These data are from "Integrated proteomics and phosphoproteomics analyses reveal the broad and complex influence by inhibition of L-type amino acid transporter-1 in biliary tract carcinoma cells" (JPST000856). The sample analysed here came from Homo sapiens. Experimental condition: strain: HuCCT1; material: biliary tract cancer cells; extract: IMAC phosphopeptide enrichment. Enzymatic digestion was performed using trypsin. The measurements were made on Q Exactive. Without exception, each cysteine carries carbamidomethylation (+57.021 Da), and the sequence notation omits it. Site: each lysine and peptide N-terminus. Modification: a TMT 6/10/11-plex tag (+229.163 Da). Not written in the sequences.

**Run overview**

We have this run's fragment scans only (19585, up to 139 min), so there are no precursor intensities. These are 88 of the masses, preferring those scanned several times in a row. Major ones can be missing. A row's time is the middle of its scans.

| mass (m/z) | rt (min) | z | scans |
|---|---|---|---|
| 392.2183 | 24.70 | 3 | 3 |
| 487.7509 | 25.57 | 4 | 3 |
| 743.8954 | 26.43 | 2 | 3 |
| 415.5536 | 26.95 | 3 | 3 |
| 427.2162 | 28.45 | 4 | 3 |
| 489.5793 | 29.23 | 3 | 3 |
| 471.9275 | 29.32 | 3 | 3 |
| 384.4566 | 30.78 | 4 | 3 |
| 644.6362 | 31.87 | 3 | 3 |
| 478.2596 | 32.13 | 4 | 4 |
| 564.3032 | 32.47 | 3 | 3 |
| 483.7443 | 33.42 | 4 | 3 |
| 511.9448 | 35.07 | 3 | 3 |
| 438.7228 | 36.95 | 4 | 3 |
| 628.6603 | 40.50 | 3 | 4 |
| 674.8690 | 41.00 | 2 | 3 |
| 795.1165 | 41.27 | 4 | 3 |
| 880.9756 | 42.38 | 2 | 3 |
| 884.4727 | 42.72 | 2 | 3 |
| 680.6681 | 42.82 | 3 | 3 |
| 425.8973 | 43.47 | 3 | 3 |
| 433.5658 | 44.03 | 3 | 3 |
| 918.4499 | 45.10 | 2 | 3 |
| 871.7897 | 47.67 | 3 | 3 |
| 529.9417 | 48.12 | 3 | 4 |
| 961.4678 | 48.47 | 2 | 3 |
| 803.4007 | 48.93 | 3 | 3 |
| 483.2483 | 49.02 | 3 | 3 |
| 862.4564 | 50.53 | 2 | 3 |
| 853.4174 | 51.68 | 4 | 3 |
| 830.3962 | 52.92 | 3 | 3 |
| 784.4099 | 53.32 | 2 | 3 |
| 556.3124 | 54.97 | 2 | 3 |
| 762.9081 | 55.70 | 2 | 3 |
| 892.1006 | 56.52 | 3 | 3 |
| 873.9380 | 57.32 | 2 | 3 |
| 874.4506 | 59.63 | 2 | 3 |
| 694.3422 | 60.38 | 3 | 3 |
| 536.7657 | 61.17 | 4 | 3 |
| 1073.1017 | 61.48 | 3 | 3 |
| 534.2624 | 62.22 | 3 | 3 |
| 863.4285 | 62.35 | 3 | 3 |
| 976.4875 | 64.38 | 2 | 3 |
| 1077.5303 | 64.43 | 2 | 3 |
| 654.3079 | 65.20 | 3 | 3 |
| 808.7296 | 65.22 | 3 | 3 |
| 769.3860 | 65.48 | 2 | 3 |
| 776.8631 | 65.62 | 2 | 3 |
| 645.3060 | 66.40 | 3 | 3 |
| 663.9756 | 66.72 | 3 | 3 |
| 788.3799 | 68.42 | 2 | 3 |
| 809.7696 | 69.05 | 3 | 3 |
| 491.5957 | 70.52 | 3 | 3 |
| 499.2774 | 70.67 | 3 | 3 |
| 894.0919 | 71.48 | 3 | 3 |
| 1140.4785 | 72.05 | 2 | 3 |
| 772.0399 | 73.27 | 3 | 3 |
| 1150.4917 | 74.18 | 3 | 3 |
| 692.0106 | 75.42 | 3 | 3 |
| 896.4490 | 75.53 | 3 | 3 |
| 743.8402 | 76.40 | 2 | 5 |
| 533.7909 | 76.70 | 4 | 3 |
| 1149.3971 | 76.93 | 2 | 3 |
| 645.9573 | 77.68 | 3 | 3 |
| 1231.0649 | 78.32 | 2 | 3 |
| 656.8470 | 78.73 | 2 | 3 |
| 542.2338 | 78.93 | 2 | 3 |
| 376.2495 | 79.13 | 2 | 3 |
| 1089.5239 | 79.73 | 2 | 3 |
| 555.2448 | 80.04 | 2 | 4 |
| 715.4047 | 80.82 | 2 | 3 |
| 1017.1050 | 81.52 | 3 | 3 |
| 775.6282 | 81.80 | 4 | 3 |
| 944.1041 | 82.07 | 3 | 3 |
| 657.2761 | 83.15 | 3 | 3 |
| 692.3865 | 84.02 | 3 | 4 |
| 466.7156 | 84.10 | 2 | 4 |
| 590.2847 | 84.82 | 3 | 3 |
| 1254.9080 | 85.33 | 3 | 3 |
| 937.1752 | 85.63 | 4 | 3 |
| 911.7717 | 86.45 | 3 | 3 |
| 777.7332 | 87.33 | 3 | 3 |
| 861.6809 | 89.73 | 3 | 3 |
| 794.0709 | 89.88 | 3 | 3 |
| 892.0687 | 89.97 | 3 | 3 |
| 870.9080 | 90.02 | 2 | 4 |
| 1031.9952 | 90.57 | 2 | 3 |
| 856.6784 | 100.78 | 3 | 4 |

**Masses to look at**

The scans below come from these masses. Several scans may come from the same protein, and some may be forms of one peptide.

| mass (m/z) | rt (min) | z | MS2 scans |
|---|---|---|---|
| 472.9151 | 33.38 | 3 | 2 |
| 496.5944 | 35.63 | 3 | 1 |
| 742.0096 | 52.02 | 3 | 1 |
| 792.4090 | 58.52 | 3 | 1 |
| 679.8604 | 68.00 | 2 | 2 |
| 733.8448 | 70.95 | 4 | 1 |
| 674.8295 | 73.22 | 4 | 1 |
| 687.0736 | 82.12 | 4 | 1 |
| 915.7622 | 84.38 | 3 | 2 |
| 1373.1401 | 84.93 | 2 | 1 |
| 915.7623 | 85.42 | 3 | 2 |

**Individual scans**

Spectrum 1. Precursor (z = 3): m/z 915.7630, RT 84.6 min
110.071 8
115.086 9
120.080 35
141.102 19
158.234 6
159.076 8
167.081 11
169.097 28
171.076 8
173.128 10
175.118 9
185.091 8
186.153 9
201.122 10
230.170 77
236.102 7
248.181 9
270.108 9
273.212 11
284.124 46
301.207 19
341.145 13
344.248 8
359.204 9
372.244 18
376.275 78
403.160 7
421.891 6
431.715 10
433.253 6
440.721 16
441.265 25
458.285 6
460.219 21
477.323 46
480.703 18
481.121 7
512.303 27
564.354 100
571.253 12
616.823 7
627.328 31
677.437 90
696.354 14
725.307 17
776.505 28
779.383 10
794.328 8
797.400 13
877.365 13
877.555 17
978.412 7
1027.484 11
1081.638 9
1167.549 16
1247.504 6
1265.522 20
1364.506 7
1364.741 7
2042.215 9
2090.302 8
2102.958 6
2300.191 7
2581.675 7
Call: AAS[Phospho]ADS[Phospho]TTEGTPADGFTVLSTK (confidence 50%); or AAS[Phospho]ADSTTEGT[Phospho]PADGFTVLSTK (confidence 20%); or AAS[Phospho]ADST[Phospho]TEGTPADGFTVLSTK (confidence 15%); or AAS[Phospho]ADSTT[Phospho]EGTPADGFTVLSTK (confidence 10%)
These differ only in where the modification sits.
From: Core histone macro-H2A.1 (MACROH2A1, O75367)
Assignments for the leading candidate:
110.071 8 none
115.086 9 none
120.080 35 Imm-F
141.102 19 internal PA-CO
158.234 6 none
159.076 8 internal GT
167.081 11 none
169.097 28 internal PA
171.076 8 none
173.128 10 internal TV-CO
175.118 9 none
185.091 8 none
186.153 9 none
201.122 10 internal TV
230.170 77 cleaved tag
236.102 7 none
248.181 9 none
270.108 9 none
273.212 11 a1
284.124 46 internal PAD
301.207 19 b1
341.145 13 internal PADG
344.248 8 a2
359.204 9 none
372.244 18 b2
376.275 78 y1
403.160 7 none
421.891 6 none
431.715 10 none
433.253 6 none
440.721 16 none
441.265 25 b3-H3PO4
458.285 6 none
460.219 21 none
477.323 46 y2
480.703 18 none
481.121 7 none
512.303 27 b4-H3PO4
564.354 100 y3
571.253 12 none
616.823 7 none
627.328 31 b5-H3PO4
677.437 90 y4
696.354 14 none
725.307 17 b5
776.505 28 y5
779.383 10 none
794.328 8 b6-H3PO4
797.400 13 none
877.365 13 none
877.555 17 y6
978.412 7 none
1027.484 11 none
1081.638 9 y8
1167.549 16 none
1247.504 6 none
1265.522 20 none
1364.506 7 none
1364.741 7 none
2042.215 9 none
2090.302 8 none
2102.958 6 none
2300.191 7 none
2581.675 7 none

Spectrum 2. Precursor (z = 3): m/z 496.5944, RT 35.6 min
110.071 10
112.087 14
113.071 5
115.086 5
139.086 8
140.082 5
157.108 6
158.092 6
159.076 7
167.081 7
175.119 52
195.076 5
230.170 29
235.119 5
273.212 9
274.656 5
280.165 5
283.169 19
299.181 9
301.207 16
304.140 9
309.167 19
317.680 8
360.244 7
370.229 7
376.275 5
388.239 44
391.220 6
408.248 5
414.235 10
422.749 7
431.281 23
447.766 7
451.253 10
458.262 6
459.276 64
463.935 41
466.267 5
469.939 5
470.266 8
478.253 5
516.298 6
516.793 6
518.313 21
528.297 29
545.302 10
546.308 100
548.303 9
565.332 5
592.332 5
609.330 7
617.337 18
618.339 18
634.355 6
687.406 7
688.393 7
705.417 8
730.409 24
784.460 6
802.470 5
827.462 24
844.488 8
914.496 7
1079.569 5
Call: ASASPLS[Phospho]PHRR (confidence 99%)
From: Myosin phosphatase Rho-interacting protein (MPRIP, Q6WCQ1)
Assignments:
110.071 10 Imm-H
112.087 14 Imm-R-NH3
113.071 5 none
115.086 5 none
139.086 8 none
140.082 5 none
157.108 6 y1-H2O
158.092 6 y1-NH3
159.076 7 internal SA
167.081 7 none
175.119 52 y1
195.076 5 none
230.170 29 cleaved tag
235.119 5 internal PH
273.212 9 a1
274.656 5 y4-NH3^2
280.165 5 none
283.169 19 y4^2
299.181 9 none
301.207 16 b1
304.140 9 none
309.167 19 none
317.680 8 y5-H3PO4^2
360.244 7 a2
370.229 7 b2-H2O
376.275 5 none
388.239 44 b2
391.220 6 internal PHR
408.248 5 none
414.235 10 none
422.749 7 y7-H3PO4^2
431.281 23 a3
447.766 7 none
451.253 10 y3-NH3
458.262 6 none
459.276 64 b3
463.935 41 parent-H3PO4^3
466.267 5 y8-H3PO4^2
469.939 5 none
470.266 8 none
478.253 5 none
516.298 6 none
516.793 6 none
518.313 21 a4
528.297 29 b4-H2O
545.302 10 y10-H3PO4^2
546.308 100 b4
548.303 9 y4-NH3
565.332 5 y4
592.332 5 none
609.330 7 none
617.337 18 none
618.339 18 none
634.355 6 y5-H3PO4
687.406 7 none
688.393 7 none
705.417 8 none
730.409 24 none
784.460 6 none
802.470 5 none
827.462 24 none
844.488 8 y7-H3PO4
914.496 7 none
1079.569 5 none

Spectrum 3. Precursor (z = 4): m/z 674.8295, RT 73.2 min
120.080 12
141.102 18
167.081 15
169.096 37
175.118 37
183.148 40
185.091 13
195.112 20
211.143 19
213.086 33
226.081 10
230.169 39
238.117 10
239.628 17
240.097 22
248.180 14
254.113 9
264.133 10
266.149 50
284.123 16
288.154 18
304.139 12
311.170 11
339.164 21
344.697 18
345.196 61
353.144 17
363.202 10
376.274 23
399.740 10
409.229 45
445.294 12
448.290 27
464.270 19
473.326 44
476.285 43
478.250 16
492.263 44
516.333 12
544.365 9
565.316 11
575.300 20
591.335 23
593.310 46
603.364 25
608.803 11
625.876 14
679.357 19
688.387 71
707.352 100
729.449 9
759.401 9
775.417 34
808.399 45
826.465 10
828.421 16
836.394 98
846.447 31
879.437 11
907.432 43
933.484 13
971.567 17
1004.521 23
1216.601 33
Call: DFTNEAPPAPLPDASASPLS[Phospho]PHR (confidence 99%)
From: Myosin phosphatase Rho-interacting protein (MPRIP, Q6WCQ1)
Assignments:
120.080 12 Imm-F
141.102 18 internal AP-CO
167.081 15 internal SP-H2O
169.096 37 internal AP
175.118 37 y1
183.148 40 internal PL-CO
185.091 13 internal SP
195.112 20 internal PP
211.143 19 internal PL
213.086 33 internal PD
226.081 10 none
230.169 39 cleaved tag
238.117 10 none
239.628 17 y4-H3PO4^2
240.097 22 none
248.180 14 none
254.113 9 none
264.133 10 none
266.149 50 internal APP
284.123 16 internal PDA
288.154 18 none
304.139 12 none
311.170 11 none
339.164 21 none
344.697 18 y6-H3PO4^2
345.196 61 b1
353.144 17 none
363.202 10 internal PPAP
376.274 23 none
399.740 10 none
409.229 45 y3
445.294 12 none
448.290 27 none
464.270 19 a2
473.326 44 none
476.285 43 internal PPAPL
478.250 16 y4-H3PO4
492.263 44 b2
516.333 12 none
544.365 9 none
565.316 11 a3
575.300 20 b3-H2O
591.335 23 y5-H3PO4
593.310 46 b3
603.364 25 none
608.803 11 y12-H3PO4^2
625.876 14 none
679.357 19 a4
688.387 71 y6-H3PO4
707.352 100 b4
729.449 9 none
759.401 9 none
775.417 34 y7-H3PO4
808.399 45 a5
826.465 10 none
828.421 16 none
836.394 98 b5
846.447 31 y8-H3PO4
879.437 11 a6
907.432 43 b6
933.484 13 y9-H3PO4
971.567 17 none
1004.521 23 y10-H3PO4
1216.601 33 y12-H3PO4

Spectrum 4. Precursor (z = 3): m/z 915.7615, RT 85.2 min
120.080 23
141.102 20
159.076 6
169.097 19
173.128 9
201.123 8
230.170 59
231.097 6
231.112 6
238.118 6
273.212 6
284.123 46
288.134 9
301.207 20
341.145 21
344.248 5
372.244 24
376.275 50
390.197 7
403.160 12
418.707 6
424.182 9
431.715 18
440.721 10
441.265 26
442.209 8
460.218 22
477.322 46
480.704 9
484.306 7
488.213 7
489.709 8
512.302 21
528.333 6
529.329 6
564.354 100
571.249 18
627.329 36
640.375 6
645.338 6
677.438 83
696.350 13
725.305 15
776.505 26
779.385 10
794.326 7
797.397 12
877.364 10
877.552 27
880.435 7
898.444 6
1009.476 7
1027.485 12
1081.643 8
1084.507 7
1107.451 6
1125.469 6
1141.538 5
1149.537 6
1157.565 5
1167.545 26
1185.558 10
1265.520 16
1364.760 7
Call: AAS[Phospho]ADS[Phospho]TTEGTPADGFTVLSTK (confidence 50%); or AAS[Phospho]ADST[Phospho]TEGTPADGFTVLSTK (confidence 20%); or AAS[Phospho]ADSTT[Phospho]EGTPADGFTVLSTK (confidence 15%); or AAS[Phospho]ADSTTEGT[Phospho]PADGFTVLSTK (confidence 10%)
These differ only in where the modification sits.
From: Core histone macro-H2A.1 (MACROH2A1, O75367)
Assignments for the leading candidate:
120.080 23 Imm-F
141.102 20 internal PA-CO
159.076 6 internal GT
169.097 19 internal PA
173.128 9 internal TV-CO
201.123 8 internal TV
230.170 59 cleaved tag
231.097 6 internal TE
231.112 6 none
238.118 6 none
273.212 6 a1
284.123 46 internal PAD
288.134 9 none
301.207 20 b1
341.145 21 internal PADG
344.248 5 a2
372.244 24 b2
376.275 50 y1
390.197 7 none
403.160 12 none
418.707 6 none
424.182 9 none
431.715 18 none
440.721 10 none
441.265 26 b3-H3PO4
442.209 8 none
460.218 22 none
477.322 46 y2
480.704 9 none
484.306 7 none
488.213 7 internal PADGF
489.709 8 none
512.302 21 b4-H3PO4
528.333 6 none
529.329 6 none
564.354 100 y3
571.249 18 none
627.329 36 b5-H3PO4
640.375 6 none
645.338 6 none
677.438 83 y4
696.350 13 none
725.305 15 b5
776.505 26 y5
779.385 10 none
794.326 7 b6-H3PO4
797.397 12 none
877.364 10 none
877.552 27 y6
880.435 7 none
898.444 6 none
1009.476 7 none
1027.485 12 none
1081.643 8 y8
1084.507 7 none
1107.451 6 none
1125.469 6 b9-H3PO4
1141.538 5 none
1149.537 6 none
1157.565 5 none
1167.545 26 none
1185.558 10 none
1265.520 16 none
1364.760 7 y11

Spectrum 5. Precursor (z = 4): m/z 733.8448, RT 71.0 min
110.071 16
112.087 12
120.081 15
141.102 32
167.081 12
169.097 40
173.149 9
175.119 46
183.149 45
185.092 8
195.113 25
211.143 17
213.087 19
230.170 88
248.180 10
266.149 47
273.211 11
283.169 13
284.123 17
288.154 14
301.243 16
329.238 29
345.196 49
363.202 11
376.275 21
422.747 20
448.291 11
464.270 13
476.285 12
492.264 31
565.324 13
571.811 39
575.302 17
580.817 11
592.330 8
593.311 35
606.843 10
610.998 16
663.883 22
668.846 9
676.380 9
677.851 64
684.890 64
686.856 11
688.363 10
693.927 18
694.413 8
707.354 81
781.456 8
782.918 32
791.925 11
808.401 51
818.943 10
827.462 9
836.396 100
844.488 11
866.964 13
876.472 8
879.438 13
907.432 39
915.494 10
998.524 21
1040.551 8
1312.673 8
Relative to scan 3, this peptide measures about 236.06 Da heavier. Shared peaks include that scan's b1, b2, b3, b4, b5, b6 and y1.
Call: DFTNEAPPAPLPDASAS[Phospho]PLS[Phospho]PHRR (confidence 75%); or DFTNEAPPAPLPDAS[Phospho]ASPLS[Phospho]PHRR (confidence 15%)
These differ only in where the modification sits.
From: Myosin phosphatase Rho-interacting protein (MPRIP, Q6WCQ1)
Assignments for the leading candidate:
110.071 16 Imm-H
112.087 12 Imm-R-NH3
120.081 15 Imm-F
141.102 32 none
167.081 12 none
169.097 40 none
173.149 9 none
175.119 46 y1
183.149 45 none
185.092 8 none
195.113 25 none
211.143 17 none
213.087 19 none
230.170 88 cleaved tag
248.180 10 none
266.149 47 internal APP
273.211 11 none
283.169 13 y4^2
284.123 17 internal PDA
288.154 14 none
301.243 16 none
329.238 29 none
345.196 49 b1
363.202 11 internal PPAP
376.275 21 none
422.747 20 y7-H3PO4^2
448.291 11 none
464.270 13 a2
476.285 12 internal PPAPL
492.264 31 b2
565.324 13 y4
571.811 39 none
575.302 17 b3-H2O
580.817 11 none
592.330 8 none
593.311 35 b3
606.843 10 none
610.998 16 none
663.883 22 none
668.846 9 none
676.380 9 none
677.851 64 none
684.890 64 none
686.856 11 none
688.363 10 none
693.927 18 none
694.413 8 none
707.354 81 b4
781.456 8 none
782.918 32 none
791.925 11 none
808.401 51 a5
818.943 10 none
827.462 9 none
836.396 100 b5
844.488 11 y7-H3PO4
866.964 13 none
876.472 8 none
879.438 13 a6
907.432 39 b6
915.494 10 none
998.524 21 none
1040.551 8 none
1312.673 8 none

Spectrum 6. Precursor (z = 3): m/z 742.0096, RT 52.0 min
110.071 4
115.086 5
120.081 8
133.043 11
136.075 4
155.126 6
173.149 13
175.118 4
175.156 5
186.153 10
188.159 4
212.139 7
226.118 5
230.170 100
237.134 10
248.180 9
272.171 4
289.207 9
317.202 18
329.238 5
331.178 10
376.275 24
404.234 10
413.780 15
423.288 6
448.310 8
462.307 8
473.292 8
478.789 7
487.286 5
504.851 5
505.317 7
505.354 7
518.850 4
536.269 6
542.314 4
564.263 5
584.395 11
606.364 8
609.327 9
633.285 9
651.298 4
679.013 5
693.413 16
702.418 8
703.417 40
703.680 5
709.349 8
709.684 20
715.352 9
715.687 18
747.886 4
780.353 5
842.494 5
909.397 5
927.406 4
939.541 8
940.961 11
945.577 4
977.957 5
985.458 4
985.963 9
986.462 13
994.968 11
Call: SSCS[Phospho]FETCPRPTEK (confidence 70%); or SSCSFET[Phospho]CPRPTEK (confidence 30%)
These differ only in where the modification sits.
From: Myosin phosphatase Rho-interacting protein (MPRIP, Q6WCQ1)
Assignments for the leading candidate:
110.071 4 none
115.086 5 none
120.081 8 Imm-F
133.043 11 Imm-C(cam)
136.075 4 none
155.126 6 none
173.149 13 none
175.118 4 none
175.156 5 none
186.153 10 none
188.159 4 none
212.139 7 none
226.118 5 none
230.170 100 cleaved tag
237.134 10 none
248.180 9 none
272.171 4 none
289.207 9 a1
317.202 18 b1
329.238 5 none
331.178 10 none
376.275 24 y1
404.234 10 b2
413.780 15 none
423.288 6 none
448.310 8 none
462.307 8 none
473.292 8 none
478.789 7 y6^2
487.286 5 none
504.851 5 none
505.317 7 y2
505.354 7 none
518.850 4 none
536.269 6 a3
542.314 4 none
564.263 5 b3
584.395 11 none
606.364 8 y3
609.327 9 y8^2
633.285 9 b4-H3PO4
651.298 4 none
679.013 5 none
693.413 16 none
702.418 8 none
703.417 40 y4
703.680 5 none
709.349 8 parent-H3PO4^3
709.684 20 none
715.352 9 none
715.687 18 none
747.886 4 none
780.353 5 b5-H3PO4
842.494 5 y5-NH3
909.397 5 b6-H3PO4
927.406 4 none
939.541 8 y6-NH3
940.961 11 none
945.577 4 none
977.957 5 none
985.458 4 none
985.963 9 none
986.462 13 none
994.968 11 none

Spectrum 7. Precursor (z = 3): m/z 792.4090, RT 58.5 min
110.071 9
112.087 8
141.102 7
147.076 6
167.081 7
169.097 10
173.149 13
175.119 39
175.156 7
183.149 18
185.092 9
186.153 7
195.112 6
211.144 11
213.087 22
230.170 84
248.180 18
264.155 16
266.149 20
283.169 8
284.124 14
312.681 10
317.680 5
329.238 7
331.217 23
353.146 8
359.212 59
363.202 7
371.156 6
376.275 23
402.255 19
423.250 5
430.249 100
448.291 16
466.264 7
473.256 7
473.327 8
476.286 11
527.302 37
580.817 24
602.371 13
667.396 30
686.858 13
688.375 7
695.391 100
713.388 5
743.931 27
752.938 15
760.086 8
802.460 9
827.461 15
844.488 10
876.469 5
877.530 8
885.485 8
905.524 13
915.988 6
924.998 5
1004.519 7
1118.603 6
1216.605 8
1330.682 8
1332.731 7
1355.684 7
Call: EAPPAPLPDASASPLS[Phospho]PHRR (confidence 85%); or EAPPAPLPDASAS[Phospho]PLSPHRR (confidence 10%)
These differ only in where the modification sits.
From: Myosin phosphatase Rho-interacting protein (MPRIP, Q6WCQ1)
Assignments for the leading candidate:
110.071 9 Imm-H
112.087 8 Imm-R-NH3
141.102 7 internal AP-CO
147.076 6 none
167.081 7 internal SP-H2O
169.097 10 internal AP
173.149 13 none
175.119 39 y1
175.156 7 none
183.149 18 internal PL-CO
185.092 9 internal SP
186.153 7 none
195.112 6 internal PP
211.144 11 internal PL
213.087 22 internal PD
230.170 84 cleaved tag
248.180 18 none
264.155 16 none
266.149 20 internal APP
283.169 8 y4^2
284.124 14 internal PDA
312.681 10 none
317.680 5 y5-H3PO4^2
329.238 7 none
331.217 23 y2
353.146 8 none
359.212 59 b1
363.202 7 internal PPAP
371.156 6 internal PDAS
376.275 23 none
402.255 19 a2
423.250 5 none
430.249 100 b2
448.291 16 none
466.264 7 y8-H3PO4^2
473.256 7 none
473.327 8 none
476.286 11 internal PPAPL
527.302 37 b3
580.817 24 y11-H3PO4^2
602.371 13 none
667.396 30 a5
686.858 13 y13-H3PO4^2
688.375 7 none
695.391 100 b5
713.388 5 none
743.931 27 none
752.938 15 none
760.086 8 none
802.460 9 none
827.461 15 none
844.488 10 y7-H3PO4
876.469 5 none
877.530 8 a7
885.485 8 none
905.524 13 b7
915.988 6 none
924.998 5 none
1004.519 7 none
1118.603 6 none
1216.605 8 none
1330.682 8 none
1332.731 7 none
1355.684 7 none

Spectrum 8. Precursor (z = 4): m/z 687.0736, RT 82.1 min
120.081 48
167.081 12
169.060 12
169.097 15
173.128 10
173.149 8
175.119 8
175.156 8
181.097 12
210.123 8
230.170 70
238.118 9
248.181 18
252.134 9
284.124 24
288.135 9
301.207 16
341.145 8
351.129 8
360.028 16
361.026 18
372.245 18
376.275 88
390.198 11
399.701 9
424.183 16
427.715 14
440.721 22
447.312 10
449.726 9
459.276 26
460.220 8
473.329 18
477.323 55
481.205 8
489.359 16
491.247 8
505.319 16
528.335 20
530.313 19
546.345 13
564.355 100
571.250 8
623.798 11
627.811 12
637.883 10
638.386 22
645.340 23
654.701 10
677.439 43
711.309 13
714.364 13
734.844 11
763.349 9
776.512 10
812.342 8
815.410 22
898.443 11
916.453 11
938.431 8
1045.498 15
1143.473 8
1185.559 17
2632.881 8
Call: AASADS[Phospho]TTEGT[Phospho]PADGFTVLSTK (confidence 75%); or AASADST[Phospho]TEGT[Phospho]PADGFTVLSTK (confidence 10%); or AASADS[Phospho]TTEGTPADGFT[Phospho]VLSTK (confidence 5%); or AASADSTT[Phospho]EGT[Phospho]PADGFTVLSTK (confidence 5%)
These differ only in where the modification sits.
From: Core histone macro-H2A.1 (MACROH2A1, O75367)
Assignments for the leading candidate:
120.081 48 Imm-F
167.081 12 none
169.060 12 none
169.097 15 internal PA
173.128 10 none
173.149 8 none
175.119 8 none
175.156 8 none
181.097 12 none
210.123 8 none
230.170 70 cleaved tag
238.118 9 none
248.181 18 none
252.134 9 none
284.124 24 internal PAD
288.135 9 none
301.207 16 b1
341.145 8 internal PADG
351.129 8 none
360.028 16 none
361.026 18 none
372.245 18 b2
376.275 88 y1
390.198 11 none
399.701 9 none
424.183 16 none
427.715 14 none
440.721 22 none
447.312 10 none
449.726 9 none
459.276 26 b3
460.220 8 none
473.329 18 none
477.323 55 y2
481.205 8 none
489.359 16 none
491.247 8 none
505.319 16 none
528.335 20 none
530.313 19 b4
546.345 13 y3-H2O
564.355 100 y3
571.250 8 none
623.798 11 none
627.811 12 none
637.883 10 none
638.386 22 none
645.340 23 b5
654.701 10 none
677.439 43 y4
711.309 13 none
714.364 13 b6-H3PO4
734.844 11 none
763.349 9 none
776.512 10 y5
812.342 8 b6
815.410 22 b7-H3PO4
898.443 11 none
916.453 11 b8-H3PO4
938.431 8 none
1045.498 15 b9-H3PO4
1143.473 8 b9
1185.559 17 none
2632.881 8 none

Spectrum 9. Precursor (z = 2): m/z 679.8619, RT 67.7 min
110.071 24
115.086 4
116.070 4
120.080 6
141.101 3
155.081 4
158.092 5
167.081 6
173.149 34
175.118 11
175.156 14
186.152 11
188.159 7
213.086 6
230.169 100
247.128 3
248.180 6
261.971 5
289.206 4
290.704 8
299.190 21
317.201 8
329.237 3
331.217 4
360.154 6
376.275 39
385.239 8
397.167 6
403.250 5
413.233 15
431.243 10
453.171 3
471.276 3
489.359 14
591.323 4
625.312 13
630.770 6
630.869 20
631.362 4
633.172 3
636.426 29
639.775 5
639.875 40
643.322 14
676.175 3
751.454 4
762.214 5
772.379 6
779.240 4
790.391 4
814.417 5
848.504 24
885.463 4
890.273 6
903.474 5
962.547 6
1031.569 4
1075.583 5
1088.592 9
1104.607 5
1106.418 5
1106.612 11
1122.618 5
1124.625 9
Call: S[Phospho]NPDFLK (confidence 99%)
From: Myosin phosphatase Rho-interacting protein (MPRIP, Q6WCQ1)
Assignments:
110.071 24 none
115.086 4 none
116.070 4 none
120.080 6 Imm-F
141.101 3 none
155.081 4 none
158.092 5 none
167.081 6 none
173.149 34 none
175.118 11 none
175.156 14 none
186.152 11 none
188.159 7 none
213.086 6 none
230.169 100 cleaved tag
247.128 3 none
248.180 6 none
261.971 5 none
289.206 4 none
290.704 8 none
299.190 21 none
317.201 8 none
329.237 3 none
331.217 4 none
360.154 6 internal PDF
376.275 39 y1
385.239 8 none
397.167 6 b1
403.250 5 none
413.233 15 b2-H3PO4
431.243 10 none
453.171 3 none
471.276 3 none
489.359 14 y2
591.323 4 none
625.312 13 b4-H3PO4
630.770 6 none
630.869 20 parent-H3PO4^2
631.362 4 none
633.172 3 none
636.426 29 y3
639.775 5 none
639.875 40 none
643.322 14 none
676.175 3 none
751.454 4 y4
762.214 5 none
772.379 6 b5-H3PO4
779.240 4 none
790.391 4 none
814.417 5 none
848.504 24 y5
885.463 4 b6-H3PO4
890.273 6 none
903.474 5 none
962.547 6 y6
1031.569 4 none
1075.583 5 none
1088.592 9 none
1104.607 5 none
1106.418 5 none
1106.612 11 none
1122.618 5 none
1124.625 9 none

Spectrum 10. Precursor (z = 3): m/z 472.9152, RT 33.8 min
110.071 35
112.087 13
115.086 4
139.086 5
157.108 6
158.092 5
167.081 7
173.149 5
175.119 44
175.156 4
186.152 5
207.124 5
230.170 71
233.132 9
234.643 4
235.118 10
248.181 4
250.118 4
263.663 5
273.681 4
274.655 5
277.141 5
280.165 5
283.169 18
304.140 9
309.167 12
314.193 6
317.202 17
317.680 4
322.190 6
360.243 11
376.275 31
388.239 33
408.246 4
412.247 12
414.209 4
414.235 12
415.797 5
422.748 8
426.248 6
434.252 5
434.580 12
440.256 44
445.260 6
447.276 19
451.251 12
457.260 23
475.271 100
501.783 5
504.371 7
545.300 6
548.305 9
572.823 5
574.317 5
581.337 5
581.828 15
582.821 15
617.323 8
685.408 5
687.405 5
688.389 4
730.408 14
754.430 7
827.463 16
Compared with scan 2, the neutral mass is about 71.04 Da lighter. Shared peaks include scan 2's y1 and y4^2. Moved by the same mass: that scan's b2 to 317.202 (b1 here), b3 to 388.239 (b2 here), b4 to 475.271 (b3 here).
Call: SASPLS[Phospho]PHRR (confidence 99%)
From: Myosin phosphatase Rho-interacting protein (MPRIP, Q6WCQ1)
Assignments:
110.071 35 Imm-H
112.087 13 Imm-R-NH3
115.086 4 none
139.086 5 none
157.108 6 y1-H2O
158.092 5 y1-NH3
167.081 7 none
173.149 5 none
175.119 44 y1
175.156 4 none
186.152 5 none
207.124 5 internal PH-CO
230.170 71 cleaved tag
233.132 9 none
234.643 4 y3^2
235.118 10 internal PH
248.181 4 none
250.118 4 none
263.663 5 none
273.681 4 none
274.655 5 y4-NH3^2
277.141 5 none
280.165 5 none
283.169 18 y4^2
304.140 9 none
309.167 12 none
314.193 6 y2-NH3
317.202 17 b1
317.680 4 y5-H3PO4^2
322.190 6 none
360.243 11 a2
376.275 31 none
388.239 33 b2
408.246 4 none
412.247 12 none
414.209 4 y6-H2O^2
414.235 12 none
415.797 5 none
422.748 8 y7-H3PO4^2
426.248 6 none
434.252 5 none
434.580 12 none
440.256 44 parent-H3PO4^3
445.260 6 none
447.276 19 a3
451.251 12 y3-NH3
457.260 23 b3-H2O
475.271 100 b3
501.783 5 y9-H3PO4^2
504.371 7 none
545.300 6 none
548.305 9 y4-NH3
572.823 5 b9-H3PO4^2
574.317 5 none
581.337 5 none
581.828 15 none
582.821 15 none
617.323 8 none
685.408 5 b5
687.405 5 none
688.389 4 none
730.408 14 none
754.430 7 b6-H3PO4
827.463 16 none

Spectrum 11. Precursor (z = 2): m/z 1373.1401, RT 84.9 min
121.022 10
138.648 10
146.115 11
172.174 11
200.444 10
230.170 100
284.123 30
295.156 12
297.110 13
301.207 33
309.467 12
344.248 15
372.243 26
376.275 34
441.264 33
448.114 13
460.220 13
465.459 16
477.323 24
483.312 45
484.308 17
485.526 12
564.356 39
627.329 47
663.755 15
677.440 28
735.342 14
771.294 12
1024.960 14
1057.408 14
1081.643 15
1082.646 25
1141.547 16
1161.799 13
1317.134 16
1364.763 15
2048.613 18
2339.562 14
Call: AAS[Phospho]ADSTTEGT[Phospho]PADGFTVLSTK (confidence 55%); or AAS[Phospho]ADSTT[Phospho]EGTPADGFTVLSTK (confidence 15%); or AAS[Phospho]ADS[Phospho]TTEGTPADGFTVLSTK (confidence 10%); or AAS[Phospho]ADST[Phospho]TEGTPADGFTVLSTK (confidence 10%)
These differ only in where the modification sits.
From: Core histone macro-H2A.1 (MACROH2A1, O75367)
Assignments for the leading candidate:
121.022 10 none
138.648 10 none
146.115 11 none
172.174 11 none
200.444 10 none
230.170 100 cleaved tag
284.123 30 internal PAD
295.156 12 none
297.110 13 none
301.207 33 b1
309.467 12 none
344.248 15 a2
372.243 26 b2
376.275 34 y1
441.264 33 b3-H3PO4
448.114 13 none
460.220 13 none
465.459 16 none
477.323 24 y2
483.312 45 none
484.308 17 none
485.526 12 none
564.356 39 y3
627.329 47 b5-H3PO4
663.755 15 none
677.440 28 y4
735.342 14 none
771.294 12 none
1024.960 14 none
1057.408 14 none
1081.643 15 y8
1082.646 25 none
1141.547 16 none
1161.799 13 none
1317.134 16 none
1364.763 15 y11
2048.613 18 none
2339.562 14 none

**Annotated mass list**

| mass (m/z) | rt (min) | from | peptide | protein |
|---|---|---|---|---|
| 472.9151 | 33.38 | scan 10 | SASPLS[Phospho]PHRR | MPRIP |
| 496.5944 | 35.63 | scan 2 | ASASPLS[Phospho]PHRR | MPRIP |
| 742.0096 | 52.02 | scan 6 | SSCS[Phospho]FETCPRPTEK (site uncertain) | MPRIP |
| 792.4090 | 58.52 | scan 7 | EAPPAPLPDASASPLS[Phospho]PHRR (site uncertain) | MPRIP |
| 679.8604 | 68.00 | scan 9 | S[Phospho]NPDFLK | MPRIP |
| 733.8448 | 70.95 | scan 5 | DFTNEAPPAPLPDASAS[Phospho]PLS[Phospho]PHRR (site uncertain) | MPRIP |
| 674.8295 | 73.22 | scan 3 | DFTNEAPPAPLPDASASPLS[Phospho]PHR | MPRIP |
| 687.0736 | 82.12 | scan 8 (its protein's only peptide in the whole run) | AASADS[Phospho]TTEGT[Phospho]PADGFTVLSTK (site uncertain) | MACROH2A1 (rests on one peptide) |
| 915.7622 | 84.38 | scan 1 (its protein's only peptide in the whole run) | AAS[Phospho]ADS[Phospho]TTEGTPADGFTVLSTK (site uncertain) | MACROH2A1 (rests on one peptide) |
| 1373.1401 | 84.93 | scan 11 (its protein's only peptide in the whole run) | AAS[Phospho]ADSTTEGT[Phospho]PADGFTVLSTK (site uncertain) | MACROH2A1 (rests on one peptide) |
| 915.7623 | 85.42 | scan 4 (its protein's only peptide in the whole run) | AAS[Phospho]ADS[Phospho]TTEGTPADGFTVLSTK (site uncertain) | MACROH2A1 (rests on one peptide) |

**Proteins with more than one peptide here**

- Scans 2, 3, 5, 6, 7, 9 and 10: 7 peptides of Myosin phosphatase Rho-interacting protein (MPRIP, Q6WCQ1). These scans cover residues 346-369, 501-514 and 993-999 of its 1025 residues.